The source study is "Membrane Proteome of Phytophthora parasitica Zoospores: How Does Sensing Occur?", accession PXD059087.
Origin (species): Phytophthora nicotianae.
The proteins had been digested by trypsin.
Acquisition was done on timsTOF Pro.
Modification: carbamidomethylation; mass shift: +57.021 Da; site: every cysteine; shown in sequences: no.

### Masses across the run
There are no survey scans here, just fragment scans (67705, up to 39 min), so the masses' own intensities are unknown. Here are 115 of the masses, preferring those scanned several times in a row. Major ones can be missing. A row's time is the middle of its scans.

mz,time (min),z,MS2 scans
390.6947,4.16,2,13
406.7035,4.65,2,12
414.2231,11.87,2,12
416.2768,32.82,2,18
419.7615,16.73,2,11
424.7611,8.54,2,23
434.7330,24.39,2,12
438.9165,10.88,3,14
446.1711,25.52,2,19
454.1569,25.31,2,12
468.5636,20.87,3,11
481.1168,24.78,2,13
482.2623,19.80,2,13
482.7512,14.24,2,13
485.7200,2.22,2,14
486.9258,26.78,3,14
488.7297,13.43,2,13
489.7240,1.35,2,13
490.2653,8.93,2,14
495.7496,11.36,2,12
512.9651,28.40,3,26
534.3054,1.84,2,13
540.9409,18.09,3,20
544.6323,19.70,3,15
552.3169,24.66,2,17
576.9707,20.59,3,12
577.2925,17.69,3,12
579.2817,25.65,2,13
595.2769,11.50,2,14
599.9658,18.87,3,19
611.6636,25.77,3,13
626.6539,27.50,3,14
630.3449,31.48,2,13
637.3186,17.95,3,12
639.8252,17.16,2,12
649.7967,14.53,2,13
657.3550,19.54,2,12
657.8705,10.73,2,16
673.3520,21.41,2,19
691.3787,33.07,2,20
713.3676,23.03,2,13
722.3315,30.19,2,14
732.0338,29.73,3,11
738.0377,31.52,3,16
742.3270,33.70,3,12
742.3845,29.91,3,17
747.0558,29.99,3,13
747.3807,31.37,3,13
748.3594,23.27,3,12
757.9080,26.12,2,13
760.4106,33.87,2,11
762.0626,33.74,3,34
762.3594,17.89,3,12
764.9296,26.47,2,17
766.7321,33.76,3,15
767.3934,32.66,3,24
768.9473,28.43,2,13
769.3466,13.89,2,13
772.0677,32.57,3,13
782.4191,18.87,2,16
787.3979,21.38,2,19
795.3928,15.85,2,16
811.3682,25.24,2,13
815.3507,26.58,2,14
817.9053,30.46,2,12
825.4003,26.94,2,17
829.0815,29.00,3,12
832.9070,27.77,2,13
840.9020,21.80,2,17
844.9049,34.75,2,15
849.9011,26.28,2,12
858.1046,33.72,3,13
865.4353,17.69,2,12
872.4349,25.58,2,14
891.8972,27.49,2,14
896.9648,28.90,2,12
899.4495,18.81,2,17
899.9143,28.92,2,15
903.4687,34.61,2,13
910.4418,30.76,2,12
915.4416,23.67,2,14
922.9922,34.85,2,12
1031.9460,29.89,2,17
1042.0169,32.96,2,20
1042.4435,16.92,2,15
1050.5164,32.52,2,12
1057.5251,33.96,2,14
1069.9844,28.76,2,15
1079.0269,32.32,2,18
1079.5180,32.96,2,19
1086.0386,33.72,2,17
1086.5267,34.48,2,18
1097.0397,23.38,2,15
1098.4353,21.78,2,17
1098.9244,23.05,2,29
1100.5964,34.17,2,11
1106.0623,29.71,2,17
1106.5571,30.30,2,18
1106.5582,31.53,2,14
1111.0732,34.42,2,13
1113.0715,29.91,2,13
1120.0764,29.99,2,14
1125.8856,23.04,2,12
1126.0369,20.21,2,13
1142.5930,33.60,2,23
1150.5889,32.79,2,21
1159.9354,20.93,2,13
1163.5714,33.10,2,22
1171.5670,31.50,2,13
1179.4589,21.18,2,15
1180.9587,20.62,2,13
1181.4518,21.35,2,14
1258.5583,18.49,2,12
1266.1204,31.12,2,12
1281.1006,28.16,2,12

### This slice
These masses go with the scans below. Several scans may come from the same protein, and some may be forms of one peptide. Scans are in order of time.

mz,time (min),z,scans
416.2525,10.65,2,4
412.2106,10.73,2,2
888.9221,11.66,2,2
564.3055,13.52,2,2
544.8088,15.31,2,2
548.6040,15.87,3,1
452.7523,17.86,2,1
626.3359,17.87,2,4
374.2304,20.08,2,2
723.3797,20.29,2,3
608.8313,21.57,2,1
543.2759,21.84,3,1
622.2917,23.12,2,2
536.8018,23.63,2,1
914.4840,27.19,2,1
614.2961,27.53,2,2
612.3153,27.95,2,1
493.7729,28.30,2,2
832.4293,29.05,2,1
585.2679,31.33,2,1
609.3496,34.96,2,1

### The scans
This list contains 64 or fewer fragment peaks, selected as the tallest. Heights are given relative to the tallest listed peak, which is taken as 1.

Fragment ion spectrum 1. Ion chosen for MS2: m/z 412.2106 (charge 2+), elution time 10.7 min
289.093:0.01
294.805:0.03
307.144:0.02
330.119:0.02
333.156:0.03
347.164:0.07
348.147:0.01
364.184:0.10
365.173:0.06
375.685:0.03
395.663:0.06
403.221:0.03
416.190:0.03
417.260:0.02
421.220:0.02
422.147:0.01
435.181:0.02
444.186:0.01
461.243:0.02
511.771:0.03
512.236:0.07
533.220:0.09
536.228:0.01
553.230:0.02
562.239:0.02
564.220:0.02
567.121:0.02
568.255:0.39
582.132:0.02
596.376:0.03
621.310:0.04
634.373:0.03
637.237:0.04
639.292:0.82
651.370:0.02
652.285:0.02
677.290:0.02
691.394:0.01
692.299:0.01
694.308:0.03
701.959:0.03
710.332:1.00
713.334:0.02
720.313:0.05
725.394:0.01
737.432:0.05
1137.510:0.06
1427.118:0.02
Interpretation: IAAGFGCK
Chance of being right: 95%
From: S-adenosyl-L-homocysteine hydrolase NAD binding domain-containing protein (L914_09217, W2NBB2)
Fragment matches:
* 307.144 = y2
* 333.156 = internal-AGFG
* 422.147 = internal-GFGC
* 568.255 = y5
* 639.292 = y6
* 710.332 = y7

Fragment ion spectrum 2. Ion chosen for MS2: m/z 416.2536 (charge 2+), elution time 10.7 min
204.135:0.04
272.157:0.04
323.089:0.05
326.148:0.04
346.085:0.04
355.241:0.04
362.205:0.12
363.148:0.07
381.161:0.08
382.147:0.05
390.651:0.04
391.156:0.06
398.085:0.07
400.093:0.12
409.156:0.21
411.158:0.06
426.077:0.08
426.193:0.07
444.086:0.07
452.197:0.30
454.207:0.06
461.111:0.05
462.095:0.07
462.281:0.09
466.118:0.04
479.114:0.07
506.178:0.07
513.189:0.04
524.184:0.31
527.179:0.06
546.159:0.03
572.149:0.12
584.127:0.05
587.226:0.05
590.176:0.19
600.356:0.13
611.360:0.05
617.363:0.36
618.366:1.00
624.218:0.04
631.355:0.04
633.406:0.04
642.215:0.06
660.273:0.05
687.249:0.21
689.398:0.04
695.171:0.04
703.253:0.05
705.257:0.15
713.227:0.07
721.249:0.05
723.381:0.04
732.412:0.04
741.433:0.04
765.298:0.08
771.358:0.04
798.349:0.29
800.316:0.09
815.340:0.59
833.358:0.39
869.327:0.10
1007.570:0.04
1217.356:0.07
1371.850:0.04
Interpretation: TIGVVGTGK
Chance of being right: 90%
From: S-adenosyl-L-homocysteine hydrolase NAD binding domain-containing protein (L914_09217, W2NBB2)
Fragment matches:
* 204.135 = y2
* 272.157 = b3
* 362.205 = y4
* 617.363 = y7

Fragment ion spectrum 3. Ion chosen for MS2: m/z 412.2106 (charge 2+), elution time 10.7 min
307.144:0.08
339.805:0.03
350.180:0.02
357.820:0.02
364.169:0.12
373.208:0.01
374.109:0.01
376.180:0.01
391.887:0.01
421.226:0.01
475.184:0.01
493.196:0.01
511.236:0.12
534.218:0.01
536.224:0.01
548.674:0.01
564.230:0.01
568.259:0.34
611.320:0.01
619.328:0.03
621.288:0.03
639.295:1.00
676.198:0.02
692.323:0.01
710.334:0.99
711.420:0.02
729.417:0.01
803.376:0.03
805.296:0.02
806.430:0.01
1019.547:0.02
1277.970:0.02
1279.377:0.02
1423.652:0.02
The same precursor as scan 1 and at about the same time. Shared peaks include that scan's y2, y5, y6 and y7.
Interpretation: IAAGFGCK
Chance of being right: 99%
From: S-adenosyl-L-homocysteine hydrolase NAD binding domain-containing protein (L914_09217, W2NBB2)
Fragment matches:
* 307.144 = y2
* 364.169 = y3
* 511.236 = y4
* 568.259 = y5
* 639.295 = y6
* 710.334 = y7

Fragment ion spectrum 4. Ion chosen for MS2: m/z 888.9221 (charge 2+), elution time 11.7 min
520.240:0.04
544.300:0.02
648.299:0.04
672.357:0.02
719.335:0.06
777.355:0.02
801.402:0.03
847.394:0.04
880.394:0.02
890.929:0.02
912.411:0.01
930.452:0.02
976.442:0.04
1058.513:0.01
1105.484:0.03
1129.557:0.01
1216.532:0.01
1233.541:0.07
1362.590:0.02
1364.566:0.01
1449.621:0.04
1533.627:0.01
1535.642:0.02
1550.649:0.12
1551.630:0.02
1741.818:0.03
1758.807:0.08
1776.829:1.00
Interpretation: LITSEQEEQAQTDER
Chance of being right: 99%
From: PDZ domain-containing protein (L917_21162, W2K082)
Fragment matches:
* 520.240 = y4
* 544.300 = b5
* 648.299 = y5
* 672.357 = b6
* 719.335 = y6
* 801.402 = b7
* 847.394 = y7
* 880.394 = precursor-NH3++
* 930.452 = b8
* 976.442 = y8
* 1058.513 = b9
* 1105.484 = y9
* 1129.557 = b10
* 1216.532 = y10-NH3
* 1233.541 = y10
* 1362.590 = y11
* 1449.621 = y12
* 1533.627 = y13-NH3
* 1550.649 = y13
* 1776.829 = precursor

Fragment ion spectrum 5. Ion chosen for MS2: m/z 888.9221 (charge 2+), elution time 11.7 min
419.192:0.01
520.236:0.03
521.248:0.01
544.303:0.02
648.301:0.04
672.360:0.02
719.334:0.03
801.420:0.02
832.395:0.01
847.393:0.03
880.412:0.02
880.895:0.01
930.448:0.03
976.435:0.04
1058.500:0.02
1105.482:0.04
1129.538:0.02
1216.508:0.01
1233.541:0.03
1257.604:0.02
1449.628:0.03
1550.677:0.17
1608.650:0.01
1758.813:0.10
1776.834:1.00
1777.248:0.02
Same precursor as scan 4 and at about the same time. The peaks in common include scan 4's y5, y6, y7, y8, y9, y10, y12 and y13.
Interpretation: LITSEQEEQAQTDER
Chance of being right: 99%
From: PDZ domain-containing protein (L917_21162, W2K082)
Fragment matches:
* 419.192 = y3
* 520.236 = y4
* 544.303 = b5
* 648.301 = y5
* 672.360 = b6
* 719.334 = y6
* 832.395 = y14++
* 847.393 = y7
* 880.412 = precursor-NH3++
* 930.448 = b8
* 976.435 = y8
* 1058.500 = b9
* 1105.482 = y9
* 1129.538 = b10
* 1216.508 = y10-NH3
* 1233.541 = y10
* 1257.604 = b11
* 1449.628 = y12
* 1550.677 = y13
* 1776.834 = precursor

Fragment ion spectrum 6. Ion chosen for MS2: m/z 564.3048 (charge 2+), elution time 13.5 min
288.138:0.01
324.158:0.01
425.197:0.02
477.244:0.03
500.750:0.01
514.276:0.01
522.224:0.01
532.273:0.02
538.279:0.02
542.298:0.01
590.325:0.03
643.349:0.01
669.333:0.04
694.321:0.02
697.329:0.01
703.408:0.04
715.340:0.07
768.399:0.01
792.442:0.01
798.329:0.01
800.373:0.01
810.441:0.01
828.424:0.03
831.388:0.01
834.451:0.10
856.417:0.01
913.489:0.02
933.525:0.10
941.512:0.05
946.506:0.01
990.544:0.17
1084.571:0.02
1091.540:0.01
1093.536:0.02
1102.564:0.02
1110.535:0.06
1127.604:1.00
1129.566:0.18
Interpretation: HGVMLINTSR
Chance of being right: 99%
From: S-adenosyl-L-homocysteine hydrolase NAD binding domain-containing protein (L914_09217, W2NBB2)
Fragment matches:
* 288.138 = internal-GVM
* 425.197 = b4
* 477.244 = y4
* 538.279 = b5
* 590.325 = y5
* 703.408 = y6
* 834.451 = y7
* 933.525 = y8
* 990.544 = y9
* 1127.604 = precursor

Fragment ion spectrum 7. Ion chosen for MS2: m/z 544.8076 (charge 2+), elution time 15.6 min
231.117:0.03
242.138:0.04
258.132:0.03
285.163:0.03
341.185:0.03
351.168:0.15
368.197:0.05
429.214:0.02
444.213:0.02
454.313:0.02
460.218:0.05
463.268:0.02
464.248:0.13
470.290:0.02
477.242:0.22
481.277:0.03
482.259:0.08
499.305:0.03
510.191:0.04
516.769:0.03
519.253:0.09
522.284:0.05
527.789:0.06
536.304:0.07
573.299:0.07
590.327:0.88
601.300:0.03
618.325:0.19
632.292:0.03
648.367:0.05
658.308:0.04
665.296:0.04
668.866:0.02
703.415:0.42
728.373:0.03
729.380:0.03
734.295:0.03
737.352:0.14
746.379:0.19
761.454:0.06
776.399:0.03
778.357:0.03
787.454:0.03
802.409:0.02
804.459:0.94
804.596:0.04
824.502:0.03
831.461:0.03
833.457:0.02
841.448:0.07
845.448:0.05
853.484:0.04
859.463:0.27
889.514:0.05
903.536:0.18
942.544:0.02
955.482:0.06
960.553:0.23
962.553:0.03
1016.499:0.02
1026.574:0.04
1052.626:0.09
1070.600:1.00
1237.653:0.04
Interpretation: QGVTIINTSR
Chance of being right: 99%
From: a variant or close relative of S-adenosyl-L-homocysteine hydrolase NAD binding domain-containing protein (L914_09217, W2NBB2)
Fragment matches:
* 368.197 = b4-H2O
* 460.218 = y4-NH3
* 477.242 = y4
* 481.277 = b5-H2O
* 482.259 = b5-NH3
* 573.299 = y5-NH3
* 590.327 = y5
* 703.415 = y6
* 804.459 = y7
* 903.536 = y8
* 942.544 = y9-H2O
* 960.553 = y9

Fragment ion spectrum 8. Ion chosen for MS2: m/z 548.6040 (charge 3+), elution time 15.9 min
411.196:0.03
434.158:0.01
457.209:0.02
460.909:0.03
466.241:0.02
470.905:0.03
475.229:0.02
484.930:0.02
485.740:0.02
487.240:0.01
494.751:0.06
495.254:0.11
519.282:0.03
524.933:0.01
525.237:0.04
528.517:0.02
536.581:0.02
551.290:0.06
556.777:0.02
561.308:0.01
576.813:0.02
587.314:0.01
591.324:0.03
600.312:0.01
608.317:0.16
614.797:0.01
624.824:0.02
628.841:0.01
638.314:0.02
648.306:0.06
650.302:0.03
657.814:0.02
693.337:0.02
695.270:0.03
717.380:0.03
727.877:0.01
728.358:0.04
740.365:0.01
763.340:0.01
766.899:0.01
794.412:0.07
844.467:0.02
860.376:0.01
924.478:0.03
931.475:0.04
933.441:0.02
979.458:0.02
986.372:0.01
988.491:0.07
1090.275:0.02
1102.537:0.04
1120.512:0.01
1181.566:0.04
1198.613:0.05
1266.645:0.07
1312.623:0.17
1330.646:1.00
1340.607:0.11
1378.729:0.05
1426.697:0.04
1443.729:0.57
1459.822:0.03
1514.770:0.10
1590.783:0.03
Interpretation: EALDNIGHTTM[+15.9949]ANIK
Chance of being right: 90%
From: S-adenosyl-L-homocysteine hydrolase NAD binding domain-containing protein (L914_09217, W2NBB2)
Fragment matches:
* 466.241 = y8++
* 485.740 = y9-H2O++
* 494.751 = y9++
* 525.237 = b5-H2O
* 551.290 = y10++
* 608.317 = y11++
* 638.314 = b6-H2O
* 794.412 = y7
* 931.475 = y8
* 933.441 = b9-H2O
* 988.491 = y9
* 1266.645 = y12-CH4SO
* 1312.623 = y12-H2O
* 1330.646 = y12
* 1426.697 = y13-NH3
* 1443.729 = y13
* 1514.770 = y14

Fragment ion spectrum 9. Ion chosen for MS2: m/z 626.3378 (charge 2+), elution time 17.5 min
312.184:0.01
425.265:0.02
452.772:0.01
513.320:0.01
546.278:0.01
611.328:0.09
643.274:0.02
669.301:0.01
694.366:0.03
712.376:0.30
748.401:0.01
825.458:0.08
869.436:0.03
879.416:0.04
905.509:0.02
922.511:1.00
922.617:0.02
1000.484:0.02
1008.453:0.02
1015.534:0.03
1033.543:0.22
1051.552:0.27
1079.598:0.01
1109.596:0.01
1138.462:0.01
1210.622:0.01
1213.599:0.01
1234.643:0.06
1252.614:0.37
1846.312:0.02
Interpretation: SIEPITGELHR
Chance of being right: 99%
From: Roadblock/LAMTOR2 domain-containing protein (L915_00923, W2JV05)
Fragment matches:
* 312.184 = y2
* 425.265 = y3
* 611.328 = y5
* 694.366 = y6-H2O
* 712.376 = y6
* 825.458 = y7
* 922.511 = y8
* 1033.543 = y9-H2O
* 1051.552 = y9

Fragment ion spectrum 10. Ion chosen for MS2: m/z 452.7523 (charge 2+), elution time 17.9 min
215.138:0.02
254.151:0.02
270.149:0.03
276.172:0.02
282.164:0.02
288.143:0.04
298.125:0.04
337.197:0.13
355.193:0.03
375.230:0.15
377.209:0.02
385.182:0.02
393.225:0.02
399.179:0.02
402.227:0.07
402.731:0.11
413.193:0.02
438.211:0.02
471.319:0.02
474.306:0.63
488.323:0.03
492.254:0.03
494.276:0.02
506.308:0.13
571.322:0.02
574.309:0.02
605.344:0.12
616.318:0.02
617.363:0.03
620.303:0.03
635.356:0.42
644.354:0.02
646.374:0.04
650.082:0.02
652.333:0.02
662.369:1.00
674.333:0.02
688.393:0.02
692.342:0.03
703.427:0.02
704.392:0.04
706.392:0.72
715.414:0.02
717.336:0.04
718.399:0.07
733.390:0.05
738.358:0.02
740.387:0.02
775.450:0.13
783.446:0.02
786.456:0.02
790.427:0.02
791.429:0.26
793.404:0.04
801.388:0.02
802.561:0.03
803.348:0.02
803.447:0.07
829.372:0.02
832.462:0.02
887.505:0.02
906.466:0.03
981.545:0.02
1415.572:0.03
Interpretation: ELGMVVTR
Chance of being right: 98%
From: a variant or close relative of S-adenosyl-L-homocysteine hydrolase NAD binding domain-containing protein (L914_09217, W2NBB2)
Fragment matches:
* 215.138 = a2
* 276.172 = y2
* 375.230 = y3
* 413.193 = b4-H2O
* 474.306 = y4
* 605.344 = y5
* 644.354 = y6-H2O
* 662.369 = y6
* 775.450 = y7

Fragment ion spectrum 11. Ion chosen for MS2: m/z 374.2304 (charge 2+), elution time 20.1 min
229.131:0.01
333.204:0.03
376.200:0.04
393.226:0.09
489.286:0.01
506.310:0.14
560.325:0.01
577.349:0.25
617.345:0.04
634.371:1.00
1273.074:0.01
Interpretation: IGALFAR
Chance of being right: 98%
From: S-adenosyl-L-homocysteine hydrolase NAD binding domain-containing protein (L914_09217, W2NBB2)
Fragment matches:
* 229.131 = y2-NH3
* 376.200 = y3-NH3
* 393.226 = y3
* 489.286 = y4-NH3
* 506.310 = y4
* 560.325 = y5-NH3
* 577.349 = y5
* 617.345 = y6-NH3
* 634.371 = y6

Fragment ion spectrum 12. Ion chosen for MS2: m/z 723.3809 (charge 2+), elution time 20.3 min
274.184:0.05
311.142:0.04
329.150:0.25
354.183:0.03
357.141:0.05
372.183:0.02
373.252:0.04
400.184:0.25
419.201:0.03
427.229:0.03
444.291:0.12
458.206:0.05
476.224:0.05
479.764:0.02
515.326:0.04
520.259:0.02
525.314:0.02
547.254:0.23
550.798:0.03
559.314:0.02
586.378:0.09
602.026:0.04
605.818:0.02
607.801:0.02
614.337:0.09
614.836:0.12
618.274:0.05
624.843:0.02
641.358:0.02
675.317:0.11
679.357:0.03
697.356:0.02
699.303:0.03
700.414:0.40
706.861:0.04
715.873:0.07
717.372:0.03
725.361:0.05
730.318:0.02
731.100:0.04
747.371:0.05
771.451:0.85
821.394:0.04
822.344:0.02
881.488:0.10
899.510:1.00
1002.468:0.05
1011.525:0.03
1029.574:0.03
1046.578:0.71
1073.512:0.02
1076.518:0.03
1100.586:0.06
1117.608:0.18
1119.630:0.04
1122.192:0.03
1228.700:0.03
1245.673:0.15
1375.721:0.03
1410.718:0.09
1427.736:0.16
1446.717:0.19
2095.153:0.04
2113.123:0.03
Interpretation: no confident match

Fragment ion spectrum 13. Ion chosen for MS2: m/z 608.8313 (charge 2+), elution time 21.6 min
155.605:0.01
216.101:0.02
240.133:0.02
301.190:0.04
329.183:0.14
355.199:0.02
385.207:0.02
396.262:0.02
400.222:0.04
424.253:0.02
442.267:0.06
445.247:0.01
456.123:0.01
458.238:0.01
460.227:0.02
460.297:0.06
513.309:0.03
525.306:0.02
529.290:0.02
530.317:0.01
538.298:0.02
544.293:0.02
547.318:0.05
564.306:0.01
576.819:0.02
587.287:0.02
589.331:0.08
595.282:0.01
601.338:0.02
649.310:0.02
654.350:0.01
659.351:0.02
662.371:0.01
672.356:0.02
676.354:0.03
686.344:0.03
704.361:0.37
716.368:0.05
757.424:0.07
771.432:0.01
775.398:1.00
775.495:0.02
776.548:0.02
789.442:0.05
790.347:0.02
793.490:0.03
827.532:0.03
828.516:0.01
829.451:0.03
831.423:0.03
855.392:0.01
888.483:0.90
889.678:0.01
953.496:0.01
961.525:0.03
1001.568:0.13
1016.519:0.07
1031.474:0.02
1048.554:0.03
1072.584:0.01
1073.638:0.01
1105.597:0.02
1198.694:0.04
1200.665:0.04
Interpretation: SGAIIADETLAR
Chance of being right: 99%
From: S-adenosyl-L-homocysteine hydrolase NAD binding domain-containing protein (L914_09217, W2NBB2)
Fragment matches:
* 216.101 = b3
* 301.190 = a4
* 329.183 = b4
* 424.253 = b5-H2O
* 442.267 = b5
* 460.297 = y4
* 513.309 = b6
* 589.331 = y5
* 686.344 = y6-H2O
* 704.361 = y6
* 775.398 = y7
* 888.483 = y8
* 953.496 = b10-H2O
* 1001.568 = y9

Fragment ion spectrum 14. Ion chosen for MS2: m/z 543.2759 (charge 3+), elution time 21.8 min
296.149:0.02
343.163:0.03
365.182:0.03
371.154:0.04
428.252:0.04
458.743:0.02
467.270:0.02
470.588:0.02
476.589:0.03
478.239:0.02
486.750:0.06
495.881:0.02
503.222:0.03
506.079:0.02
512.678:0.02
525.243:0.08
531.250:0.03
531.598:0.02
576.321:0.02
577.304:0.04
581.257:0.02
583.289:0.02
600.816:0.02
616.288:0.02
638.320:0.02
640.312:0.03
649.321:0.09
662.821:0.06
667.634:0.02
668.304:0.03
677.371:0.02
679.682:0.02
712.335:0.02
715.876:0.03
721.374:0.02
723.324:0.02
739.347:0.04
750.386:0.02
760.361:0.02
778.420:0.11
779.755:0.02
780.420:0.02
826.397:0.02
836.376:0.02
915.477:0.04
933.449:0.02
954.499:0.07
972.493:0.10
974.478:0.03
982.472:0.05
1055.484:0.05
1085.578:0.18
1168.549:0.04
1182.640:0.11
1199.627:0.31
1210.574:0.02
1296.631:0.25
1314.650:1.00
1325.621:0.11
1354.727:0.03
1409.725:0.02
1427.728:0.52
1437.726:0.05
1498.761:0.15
Relative to scan 8, the neutral mass is about 15.98 Da lighter. Shifted by that mass, divided by the ion's charge: that scan's y7 to 778.420, y8 to 915.477, y9 to 972.493, y9++ to 486.750, y12 to 1314.650.
Interpretation: EALDNIGHTTMANIK
Chance of being right: 99%
From: S-adenosyl-L-homocysteine hydrolase NAD binding domain-containing protein (L914_09217, W2NBB2)
Fragment matches:
* 343.163 = internal-LDN
* 428.252 = y4-NH3
* 478.239 = y9-NH3++
* 486.750 = y9++
* 576.321 = y5
* 638.320 = b6-H2O
* 649.321 = y12-NH3++
* 677.371 = y6
* 778.420 = y7
* 915.477 = y8
* 933.449 = b9-H2O
* 954.499 = y9-H2O
* 972.493 = y9
* 1085.578 = y10
* 1199.627 = y11
* 1296.631 = y12-H2O
* 1314.650 = y12
* 1409.725 = y13-H2O
* 1427.728 = y13
* 1498.761 = y14

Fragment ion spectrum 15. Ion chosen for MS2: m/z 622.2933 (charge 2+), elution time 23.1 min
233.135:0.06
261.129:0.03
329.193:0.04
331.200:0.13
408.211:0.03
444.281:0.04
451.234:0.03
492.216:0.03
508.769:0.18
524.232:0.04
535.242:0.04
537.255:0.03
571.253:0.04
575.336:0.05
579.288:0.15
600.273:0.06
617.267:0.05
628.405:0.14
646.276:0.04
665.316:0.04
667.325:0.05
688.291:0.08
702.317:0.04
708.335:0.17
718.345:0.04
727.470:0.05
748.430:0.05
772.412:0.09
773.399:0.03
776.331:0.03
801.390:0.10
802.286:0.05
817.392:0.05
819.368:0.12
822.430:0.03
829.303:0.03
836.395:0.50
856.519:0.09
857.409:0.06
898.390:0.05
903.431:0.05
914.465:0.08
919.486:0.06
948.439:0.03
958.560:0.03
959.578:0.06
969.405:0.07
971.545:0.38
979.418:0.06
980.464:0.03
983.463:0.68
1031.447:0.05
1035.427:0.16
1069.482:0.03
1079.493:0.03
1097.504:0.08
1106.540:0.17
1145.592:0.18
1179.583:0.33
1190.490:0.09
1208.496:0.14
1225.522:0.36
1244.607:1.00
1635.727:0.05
Interpretation: M[+15.9949]LFQEQFER
Chance of being right: 99%
From: Roadblock/LAMTOR2 domain-containing protein (L915_00923, W2JV05)
Fragment matches:
* 233.135 = a2
* 261.129 = b2
* 451.234 = y3
* 579.288 = y4
* 708.335 = y5
* 776.331 = b6-NH3
* 819.368 = y6-NH3
* 836.395 = y6
* 983.463 = y7
* 1069.482 = b8

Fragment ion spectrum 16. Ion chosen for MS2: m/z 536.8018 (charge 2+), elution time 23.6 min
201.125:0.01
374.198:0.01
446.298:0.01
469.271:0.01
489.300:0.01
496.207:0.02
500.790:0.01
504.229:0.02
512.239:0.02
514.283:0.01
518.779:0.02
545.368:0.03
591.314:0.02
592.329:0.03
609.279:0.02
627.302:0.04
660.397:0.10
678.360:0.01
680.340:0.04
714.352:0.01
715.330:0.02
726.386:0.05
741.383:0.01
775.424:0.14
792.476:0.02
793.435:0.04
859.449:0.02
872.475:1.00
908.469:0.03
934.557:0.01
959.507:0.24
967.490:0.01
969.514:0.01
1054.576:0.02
Interpretation: ISPDDVSLVK
Chance of being right: 99%
From: PDZ domain-containing protein (L917_21162, W2K082)
Fragment matches:
* 201.125 = b2
* 446.298 = y4
* 545.368 = y5
* 627.302 = b6
* 660.397 = y6
* 775.424 = y7
* 872.475 = y8
* 908.469 = b9-H2O
* 959.507 = y9

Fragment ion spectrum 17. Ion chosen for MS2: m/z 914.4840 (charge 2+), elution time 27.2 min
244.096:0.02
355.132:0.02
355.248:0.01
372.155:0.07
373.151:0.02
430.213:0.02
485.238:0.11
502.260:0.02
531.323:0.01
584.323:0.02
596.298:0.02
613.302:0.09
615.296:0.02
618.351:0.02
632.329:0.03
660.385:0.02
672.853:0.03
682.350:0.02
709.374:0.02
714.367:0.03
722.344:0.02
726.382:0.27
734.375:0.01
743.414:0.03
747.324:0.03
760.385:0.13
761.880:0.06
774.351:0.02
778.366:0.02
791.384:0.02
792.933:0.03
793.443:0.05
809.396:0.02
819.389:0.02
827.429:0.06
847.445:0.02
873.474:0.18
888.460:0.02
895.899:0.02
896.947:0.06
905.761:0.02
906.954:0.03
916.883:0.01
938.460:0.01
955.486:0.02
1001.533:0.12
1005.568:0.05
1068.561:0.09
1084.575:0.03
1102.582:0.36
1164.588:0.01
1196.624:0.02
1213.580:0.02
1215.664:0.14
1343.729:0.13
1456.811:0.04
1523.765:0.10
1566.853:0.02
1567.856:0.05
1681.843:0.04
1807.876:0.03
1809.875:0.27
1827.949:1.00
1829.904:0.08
Interpretation: DQQLQITQLQEEQVK
Chance of being right: 99%
From: PDZ domain-containing protein (L917_21162, W2K082)
Fragment matches:
* 244.096 = b2
* 355.132 = b3-NH3
* 372.155 = b3
* 485.238 = b4
* 613.302 = b5
* 615.296 = y5-NH3
* 632.329 = y5
* 726.382 = b6
* 760.385 = y6
* 792.933 = y13++
* 827.429 = b7
* 873.474 = y7
* 938.460 = b8-NH3
* 955.486 = b8
* 1001.533 = y8
* 1068.561 = b9
* 1084.575 = y9-H2O
* 1102.582 = y9
* 1196.624 = b10
* 1215.664 = y10
* 1343.729 = y11
* 1456.811 = y12
* 1566.853 = y13-H2O
* 1567.856 = y13-NH3
* 1681.843 = b14
* 1827.949 = precursor

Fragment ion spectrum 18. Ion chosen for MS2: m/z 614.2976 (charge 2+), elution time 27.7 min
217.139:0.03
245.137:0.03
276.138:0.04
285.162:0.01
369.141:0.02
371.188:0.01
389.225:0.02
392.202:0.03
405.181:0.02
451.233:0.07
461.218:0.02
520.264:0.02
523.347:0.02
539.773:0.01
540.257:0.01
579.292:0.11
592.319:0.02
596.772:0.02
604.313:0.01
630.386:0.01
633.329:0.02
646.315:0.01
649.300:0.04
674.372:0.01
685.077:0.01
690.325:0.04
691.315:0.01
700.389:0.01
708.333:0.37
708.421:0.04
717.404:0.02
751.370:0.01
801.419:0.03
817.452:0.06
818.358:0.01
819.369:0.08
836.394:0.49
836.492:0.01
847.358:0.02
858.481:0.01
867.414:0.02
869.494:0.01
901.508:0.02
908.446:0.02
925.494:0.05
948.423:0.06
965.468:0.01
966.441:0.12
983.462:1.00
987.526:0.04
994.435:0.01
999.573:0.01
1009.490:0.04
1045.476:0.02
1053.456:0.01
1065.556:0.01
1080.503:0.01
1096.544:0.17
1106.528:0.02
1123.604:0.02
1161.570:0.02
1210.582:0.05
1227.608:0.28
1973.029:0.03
Against scan 15, the neutral mass is about 15.99 Da lighter. Recurring here: scan 15's y3, y4, y5, y6 and y7.
Interpretation: MLFQEQFER
Chance of being right: 99%
From: Roadblock/LAMTOR2 domain-containing protein (L915_00923, W2JV05)
Fragment matches:
* 217.139 = a2
* 276.138 = internal-FQ
* 392.202 = b3
* 405.181 = internal-FQE
* 451.233 = y3
* 520.264 = b4
* 539.773 = y8-H2O++
* 540.257 = y8-NH3++
* 579.292 = y4
* 649.300 = b5
* 690.325 = y5-H2O
* 691.315 = y5-NH3
* 708.333 = y5
* 819.369 = y6-NH3
* 836.394 = y6
* 966.441 = y7-NH3
* 983.462 = y7
* 1096.544 = y8

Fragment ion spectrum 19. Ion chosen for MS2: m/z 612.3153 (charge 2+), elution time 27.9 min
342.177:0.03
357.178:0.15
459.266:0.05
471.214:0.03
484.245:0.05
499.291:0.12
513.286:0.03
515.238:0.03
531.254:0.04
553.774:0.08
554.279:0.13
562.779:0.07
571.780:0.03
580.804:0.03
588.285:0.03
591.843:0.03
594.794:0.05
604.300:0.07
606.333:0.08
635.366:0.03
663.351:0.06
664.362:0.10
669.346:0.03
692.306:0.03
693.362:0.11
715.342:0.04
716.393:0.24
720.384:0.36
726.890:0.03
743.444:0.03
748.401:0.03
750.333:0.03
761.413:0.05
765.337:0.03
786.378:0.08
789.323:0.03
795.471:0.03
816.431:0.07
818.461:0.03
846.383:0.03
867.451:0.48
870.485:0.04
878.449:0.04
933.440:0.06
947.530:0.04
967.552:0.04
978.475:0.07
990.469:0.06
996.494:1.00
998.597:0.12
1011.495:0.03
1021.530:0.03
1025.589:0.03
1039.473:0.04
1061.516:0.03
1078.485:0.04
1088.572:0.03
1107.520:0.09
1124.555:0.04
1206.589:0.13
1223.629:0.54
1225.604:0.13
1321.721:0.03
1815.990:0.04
Interpretation: VQEFGGFLGNR
Chance of being right: 99%
From: PDZ domain-containing protein (L917_21162, W2K082)
Fragment matches:
* 357.178 = b3
* 459.266 = y4
* 553.774 = y10-H2O++
* 562.779 = y10++
* 606.333 = y5
* 663.351 = y6
* 720.384 = y7
* 867.451 = y8
* 878.449 = b8
* 978.475 = y9-H2O
* 996.494 = y9
* 1107.520 = y10-NH3
* 1124.555 = y10
* 1223.629 = precursor

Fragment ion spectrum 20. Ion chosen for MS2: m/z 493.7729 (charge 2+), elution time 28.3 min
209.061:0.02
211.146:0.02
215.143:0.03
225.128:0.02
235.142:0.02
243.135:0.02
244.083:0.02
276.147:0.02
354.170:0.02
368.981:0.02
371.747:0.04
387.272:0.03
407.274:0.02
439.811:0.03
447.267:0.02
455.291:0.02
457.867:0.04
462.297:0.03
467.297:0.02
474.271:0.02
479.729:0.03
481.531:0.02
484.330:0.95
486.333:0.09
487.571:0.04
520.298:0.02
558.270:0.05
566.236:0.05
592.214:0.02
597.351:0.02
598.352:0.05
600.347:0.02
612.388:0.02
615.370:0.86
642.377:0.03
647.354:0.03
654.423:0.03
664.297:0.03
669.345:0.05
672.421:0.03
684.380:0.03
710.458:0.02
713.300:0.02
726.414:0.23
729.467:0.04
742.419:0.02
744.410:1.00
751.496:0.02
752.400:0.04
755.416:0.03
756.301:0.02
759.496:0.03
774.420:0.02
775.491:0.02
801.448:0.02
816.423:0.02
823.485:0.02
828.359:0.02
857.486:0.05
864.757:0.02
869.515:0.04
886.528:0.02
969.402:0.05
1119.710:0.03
Interpretation: ELEMPVIR
Chance of being right: 99%
From: S-adenosyl-L-homocysteine hydrolase NAD binding domain-containing protein (L914_09217, W2NBB2)
Fragment matches:
* 215.143 = a2
* 243.135 = b2
* 354.170 = b3-H2O
* 387.272 = y3
* 467.297 = y4-NH3
* 484.330 = y4
* 615.370 = y5
* 744.410 = y6
* 857.486 = y7

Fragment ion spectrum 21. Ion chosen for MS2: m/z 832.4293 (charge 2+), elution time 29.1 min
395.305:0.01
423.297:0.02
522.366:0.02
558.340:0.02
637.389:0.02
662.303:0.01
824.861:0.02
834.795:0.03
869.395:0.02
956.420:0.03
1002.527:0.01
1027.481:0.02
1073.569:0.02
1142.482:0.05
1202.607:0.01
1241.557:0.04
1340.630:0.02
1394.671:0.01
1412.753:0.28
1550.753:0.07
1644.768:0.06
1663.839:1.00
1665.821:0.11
Interpretation: SYPIEADDTIVGQVR with an M+1 precursor
Chance of being right: 90%
From: C2 domain-containing protein (L914_12046, W2N3I8)
Fragment matches:
* 558.340 = y5
* 1002.527 = y9
* 1073.569 = y10
* 1202.607 = y11
* 1412.753 = y13

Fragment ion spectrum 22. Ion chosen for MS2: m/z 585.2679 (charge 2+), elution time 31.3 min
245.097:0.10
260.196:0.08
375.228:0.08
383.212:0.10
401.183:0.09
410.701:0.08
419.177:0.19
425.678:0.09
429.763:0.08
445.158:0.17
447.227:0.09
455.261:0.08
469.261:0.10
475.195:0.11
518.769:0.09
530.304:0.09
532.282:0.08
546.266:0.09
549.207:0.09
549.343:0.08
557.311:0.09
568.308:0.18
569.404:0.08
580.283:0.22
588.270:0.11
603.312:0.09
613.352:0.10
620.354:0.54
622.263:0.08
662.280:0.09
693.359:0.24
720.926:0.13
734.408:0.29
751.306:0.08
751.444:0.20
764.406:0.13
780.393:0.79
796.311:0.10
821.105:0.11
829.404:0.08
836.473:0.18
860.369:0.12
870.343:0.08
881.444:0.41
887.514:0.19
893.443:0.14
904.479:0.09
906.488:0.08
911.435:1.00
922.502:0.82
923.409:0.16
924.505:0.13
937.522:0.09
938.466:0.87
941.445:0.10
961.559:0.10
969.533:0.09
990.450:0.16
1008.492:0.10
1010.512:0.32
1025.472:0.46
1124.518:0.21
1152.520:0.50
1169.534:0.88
Interpretation: CAGFDMIDLK
Chance of being right: 90%
From: S-adenosyl-L-homocysteine hydrolase NAD binding domain-containing protein (L914_09217, W2NBB2)
Fragment matches:
* 260.196 = y2
* 375.228 = y3
* 881.444 = y7
* 938.466 = y8
* 1169.534 = precursor

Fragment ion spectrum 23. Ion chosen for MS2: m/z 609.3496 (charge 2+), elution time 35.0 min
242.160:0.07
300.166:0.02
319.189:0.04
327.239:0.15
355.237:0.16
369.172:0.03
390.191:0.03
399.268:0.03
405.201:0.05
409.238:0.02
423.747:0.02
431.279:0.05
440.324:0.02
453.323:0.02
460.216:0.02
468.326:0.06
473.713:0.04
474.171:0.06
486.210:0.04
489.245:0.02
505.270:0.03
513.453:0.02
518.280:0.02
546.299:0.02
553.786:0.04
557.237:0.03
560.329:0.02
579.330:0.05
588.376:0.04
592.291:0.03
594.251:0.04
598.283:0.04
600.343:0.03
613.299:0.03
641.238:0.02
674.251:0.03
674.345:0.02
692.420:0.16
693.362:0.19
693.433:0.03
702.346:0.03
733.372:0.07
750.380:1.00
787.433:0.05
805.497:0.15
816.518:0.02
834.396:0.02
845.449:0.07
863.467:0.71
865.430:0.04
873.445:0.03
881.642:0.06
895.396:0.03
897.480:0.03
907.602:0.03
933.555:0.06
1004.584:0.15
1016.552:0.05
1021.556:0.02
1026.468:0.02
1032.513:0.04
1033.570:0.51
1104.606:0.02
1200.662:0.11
Interpretation: LAGLLGFDINGK
Chance of being right: 99%
From: a variant or close relative of S-adenosyl-L-homocysteine hydrolase NAD binding domain-containing protein (L914_09217, W2NBB2)
Fragment matches:
* 300.166 = y3-H2O
* 327.239 = a4
* 355.237 = b4
* 440.324 = a5
* 468.326 = b5
* 546.299 = y5
* 600.343 = precursor-H2O++
* 693.362 = y6
* 750.380 = y7
* 787.433 = b8
* 845.449 = y8-H2O
* 863.467 = y8
* 1016.552 = y10-NH3
* 1033.570 = y10
* 1104.606 = y11

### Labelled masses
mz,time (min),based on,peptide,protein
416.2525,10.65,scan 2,TIGVVGTGK,S-adenosyl-L-homocysteine hydrolase NAD binding domain-containing protein (W2NBB2)
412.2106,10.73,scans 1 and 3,IAAGFGCK,S-adenosyl-L-homocysteine hydrolase NAD binding domain-containing protein (W2NBB2)
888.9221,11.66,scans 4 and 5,LITSEQEEQAQTDER,PDZ domain-containing protein (W2K082)
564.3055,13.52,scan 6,HGVMLINTSR,S-adenosyl-L-homocysteine hydrolase NAD binding domain-containing protein (W2NBB2)
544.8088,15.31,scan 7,QGVTIINTSR,a variant or close relative of S-adenosyl-L-homocysteine hydrolase NAD binding domain-containing protein (W2NBB2)
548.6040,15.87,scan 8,EALDNIGHTTM[+15.9949]ANIK,S-adenosyl-L-homocysteine hydrolase NAD binding domain-containing protein (W2NBB2)
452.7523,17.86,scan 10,ELGMVVTR,a variant or close relative of S-adenosyl-L-homocysteine hydrolase NAD binding domain-containing protein (W2NBB2)
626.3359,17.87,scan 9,SIEPITGELHR,Roadblock/LAMTOR2 domain-containing protein (W2JV05)
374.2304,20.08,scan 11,IGALFAR,S-adenosyl-L-homocysteine hydrolase NAD binding domain-containing protein (W2NBB2)
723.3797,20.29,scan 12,unknown,-
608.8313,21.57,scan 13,SGAIIADETLAR,S-adenosyl-L-homocysteine hydrolase NAD binding domain-containing protein (W2NBB2)
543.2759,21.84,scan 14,EALDNIGHTTMANIK,S-adenosyl-L-homocysteine hydrolase NAD binding domain-containing protein (W2NBB2)
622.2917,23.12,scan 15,M[+15.9949]LFQEQFER,Roadblock/LAMTOR2 domain-containing protein (W2JV05)
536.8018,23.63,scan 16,ISPDDVSLVK,PDZ domain-containing protein (W2K082)
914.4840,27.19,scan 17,DQQLQITQLQEEQVK,PDZ domain-containing protein (W2K082)
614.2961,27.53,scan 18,MLFQEQFER,Roadblock/LAMTOR2 domain-containing protein (W2JV05)
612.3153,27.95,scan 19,VQEFGGFLGNR,PDZ domain-containing protein (W2K082)
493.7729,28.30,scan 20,ELEMPVIR,S-adenosyl-L-homocysteine hydrolase NAD binding domain-containing protein (W2NBB2)
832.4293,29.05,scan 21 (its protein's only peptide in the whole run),SYPIEADDTIVGQVR with an M+1 precursor,C2 domain-containing protein (W2N3I8) (rests on one peptide)
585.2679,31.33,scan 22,CAGFDMIDLK,S-adenosyl-L-homocysteine hydrolase NAD binding domain-containing protein (W2NBB2)
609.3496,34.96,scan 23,LAGLLGFDINGK,a variant or close relative of S-adenosyl-L-homocysteine hydrolase NAD binding domain-containing protein (W2NBB2)

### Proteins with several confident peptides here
- Scans 1, 2, 3, 6, 7, 8, 10, 11, 13, 14, 20, 22 and 23: 11 peptides of S-adenosyl-L-homocysteine hydrolase NAD binding domain-containing protein (L914_09217, W2NBB2) or of its close relatives.
- Scans 4, 5, 16, 17 and 19: 4 peptides of PDZ domain-containing protein (L917_21162, W2K082). These scans cover residues 534-543, 579-589, 633-647 and 936-950 of its 1128 residues.
- Scans 9, 15 and 18: 2 peptides of Roadblock/LAMTOR2 domain-containing protein (L915_00923, W2JV05). These scans cover residues 19-27 and 129-139 of its 153 residues.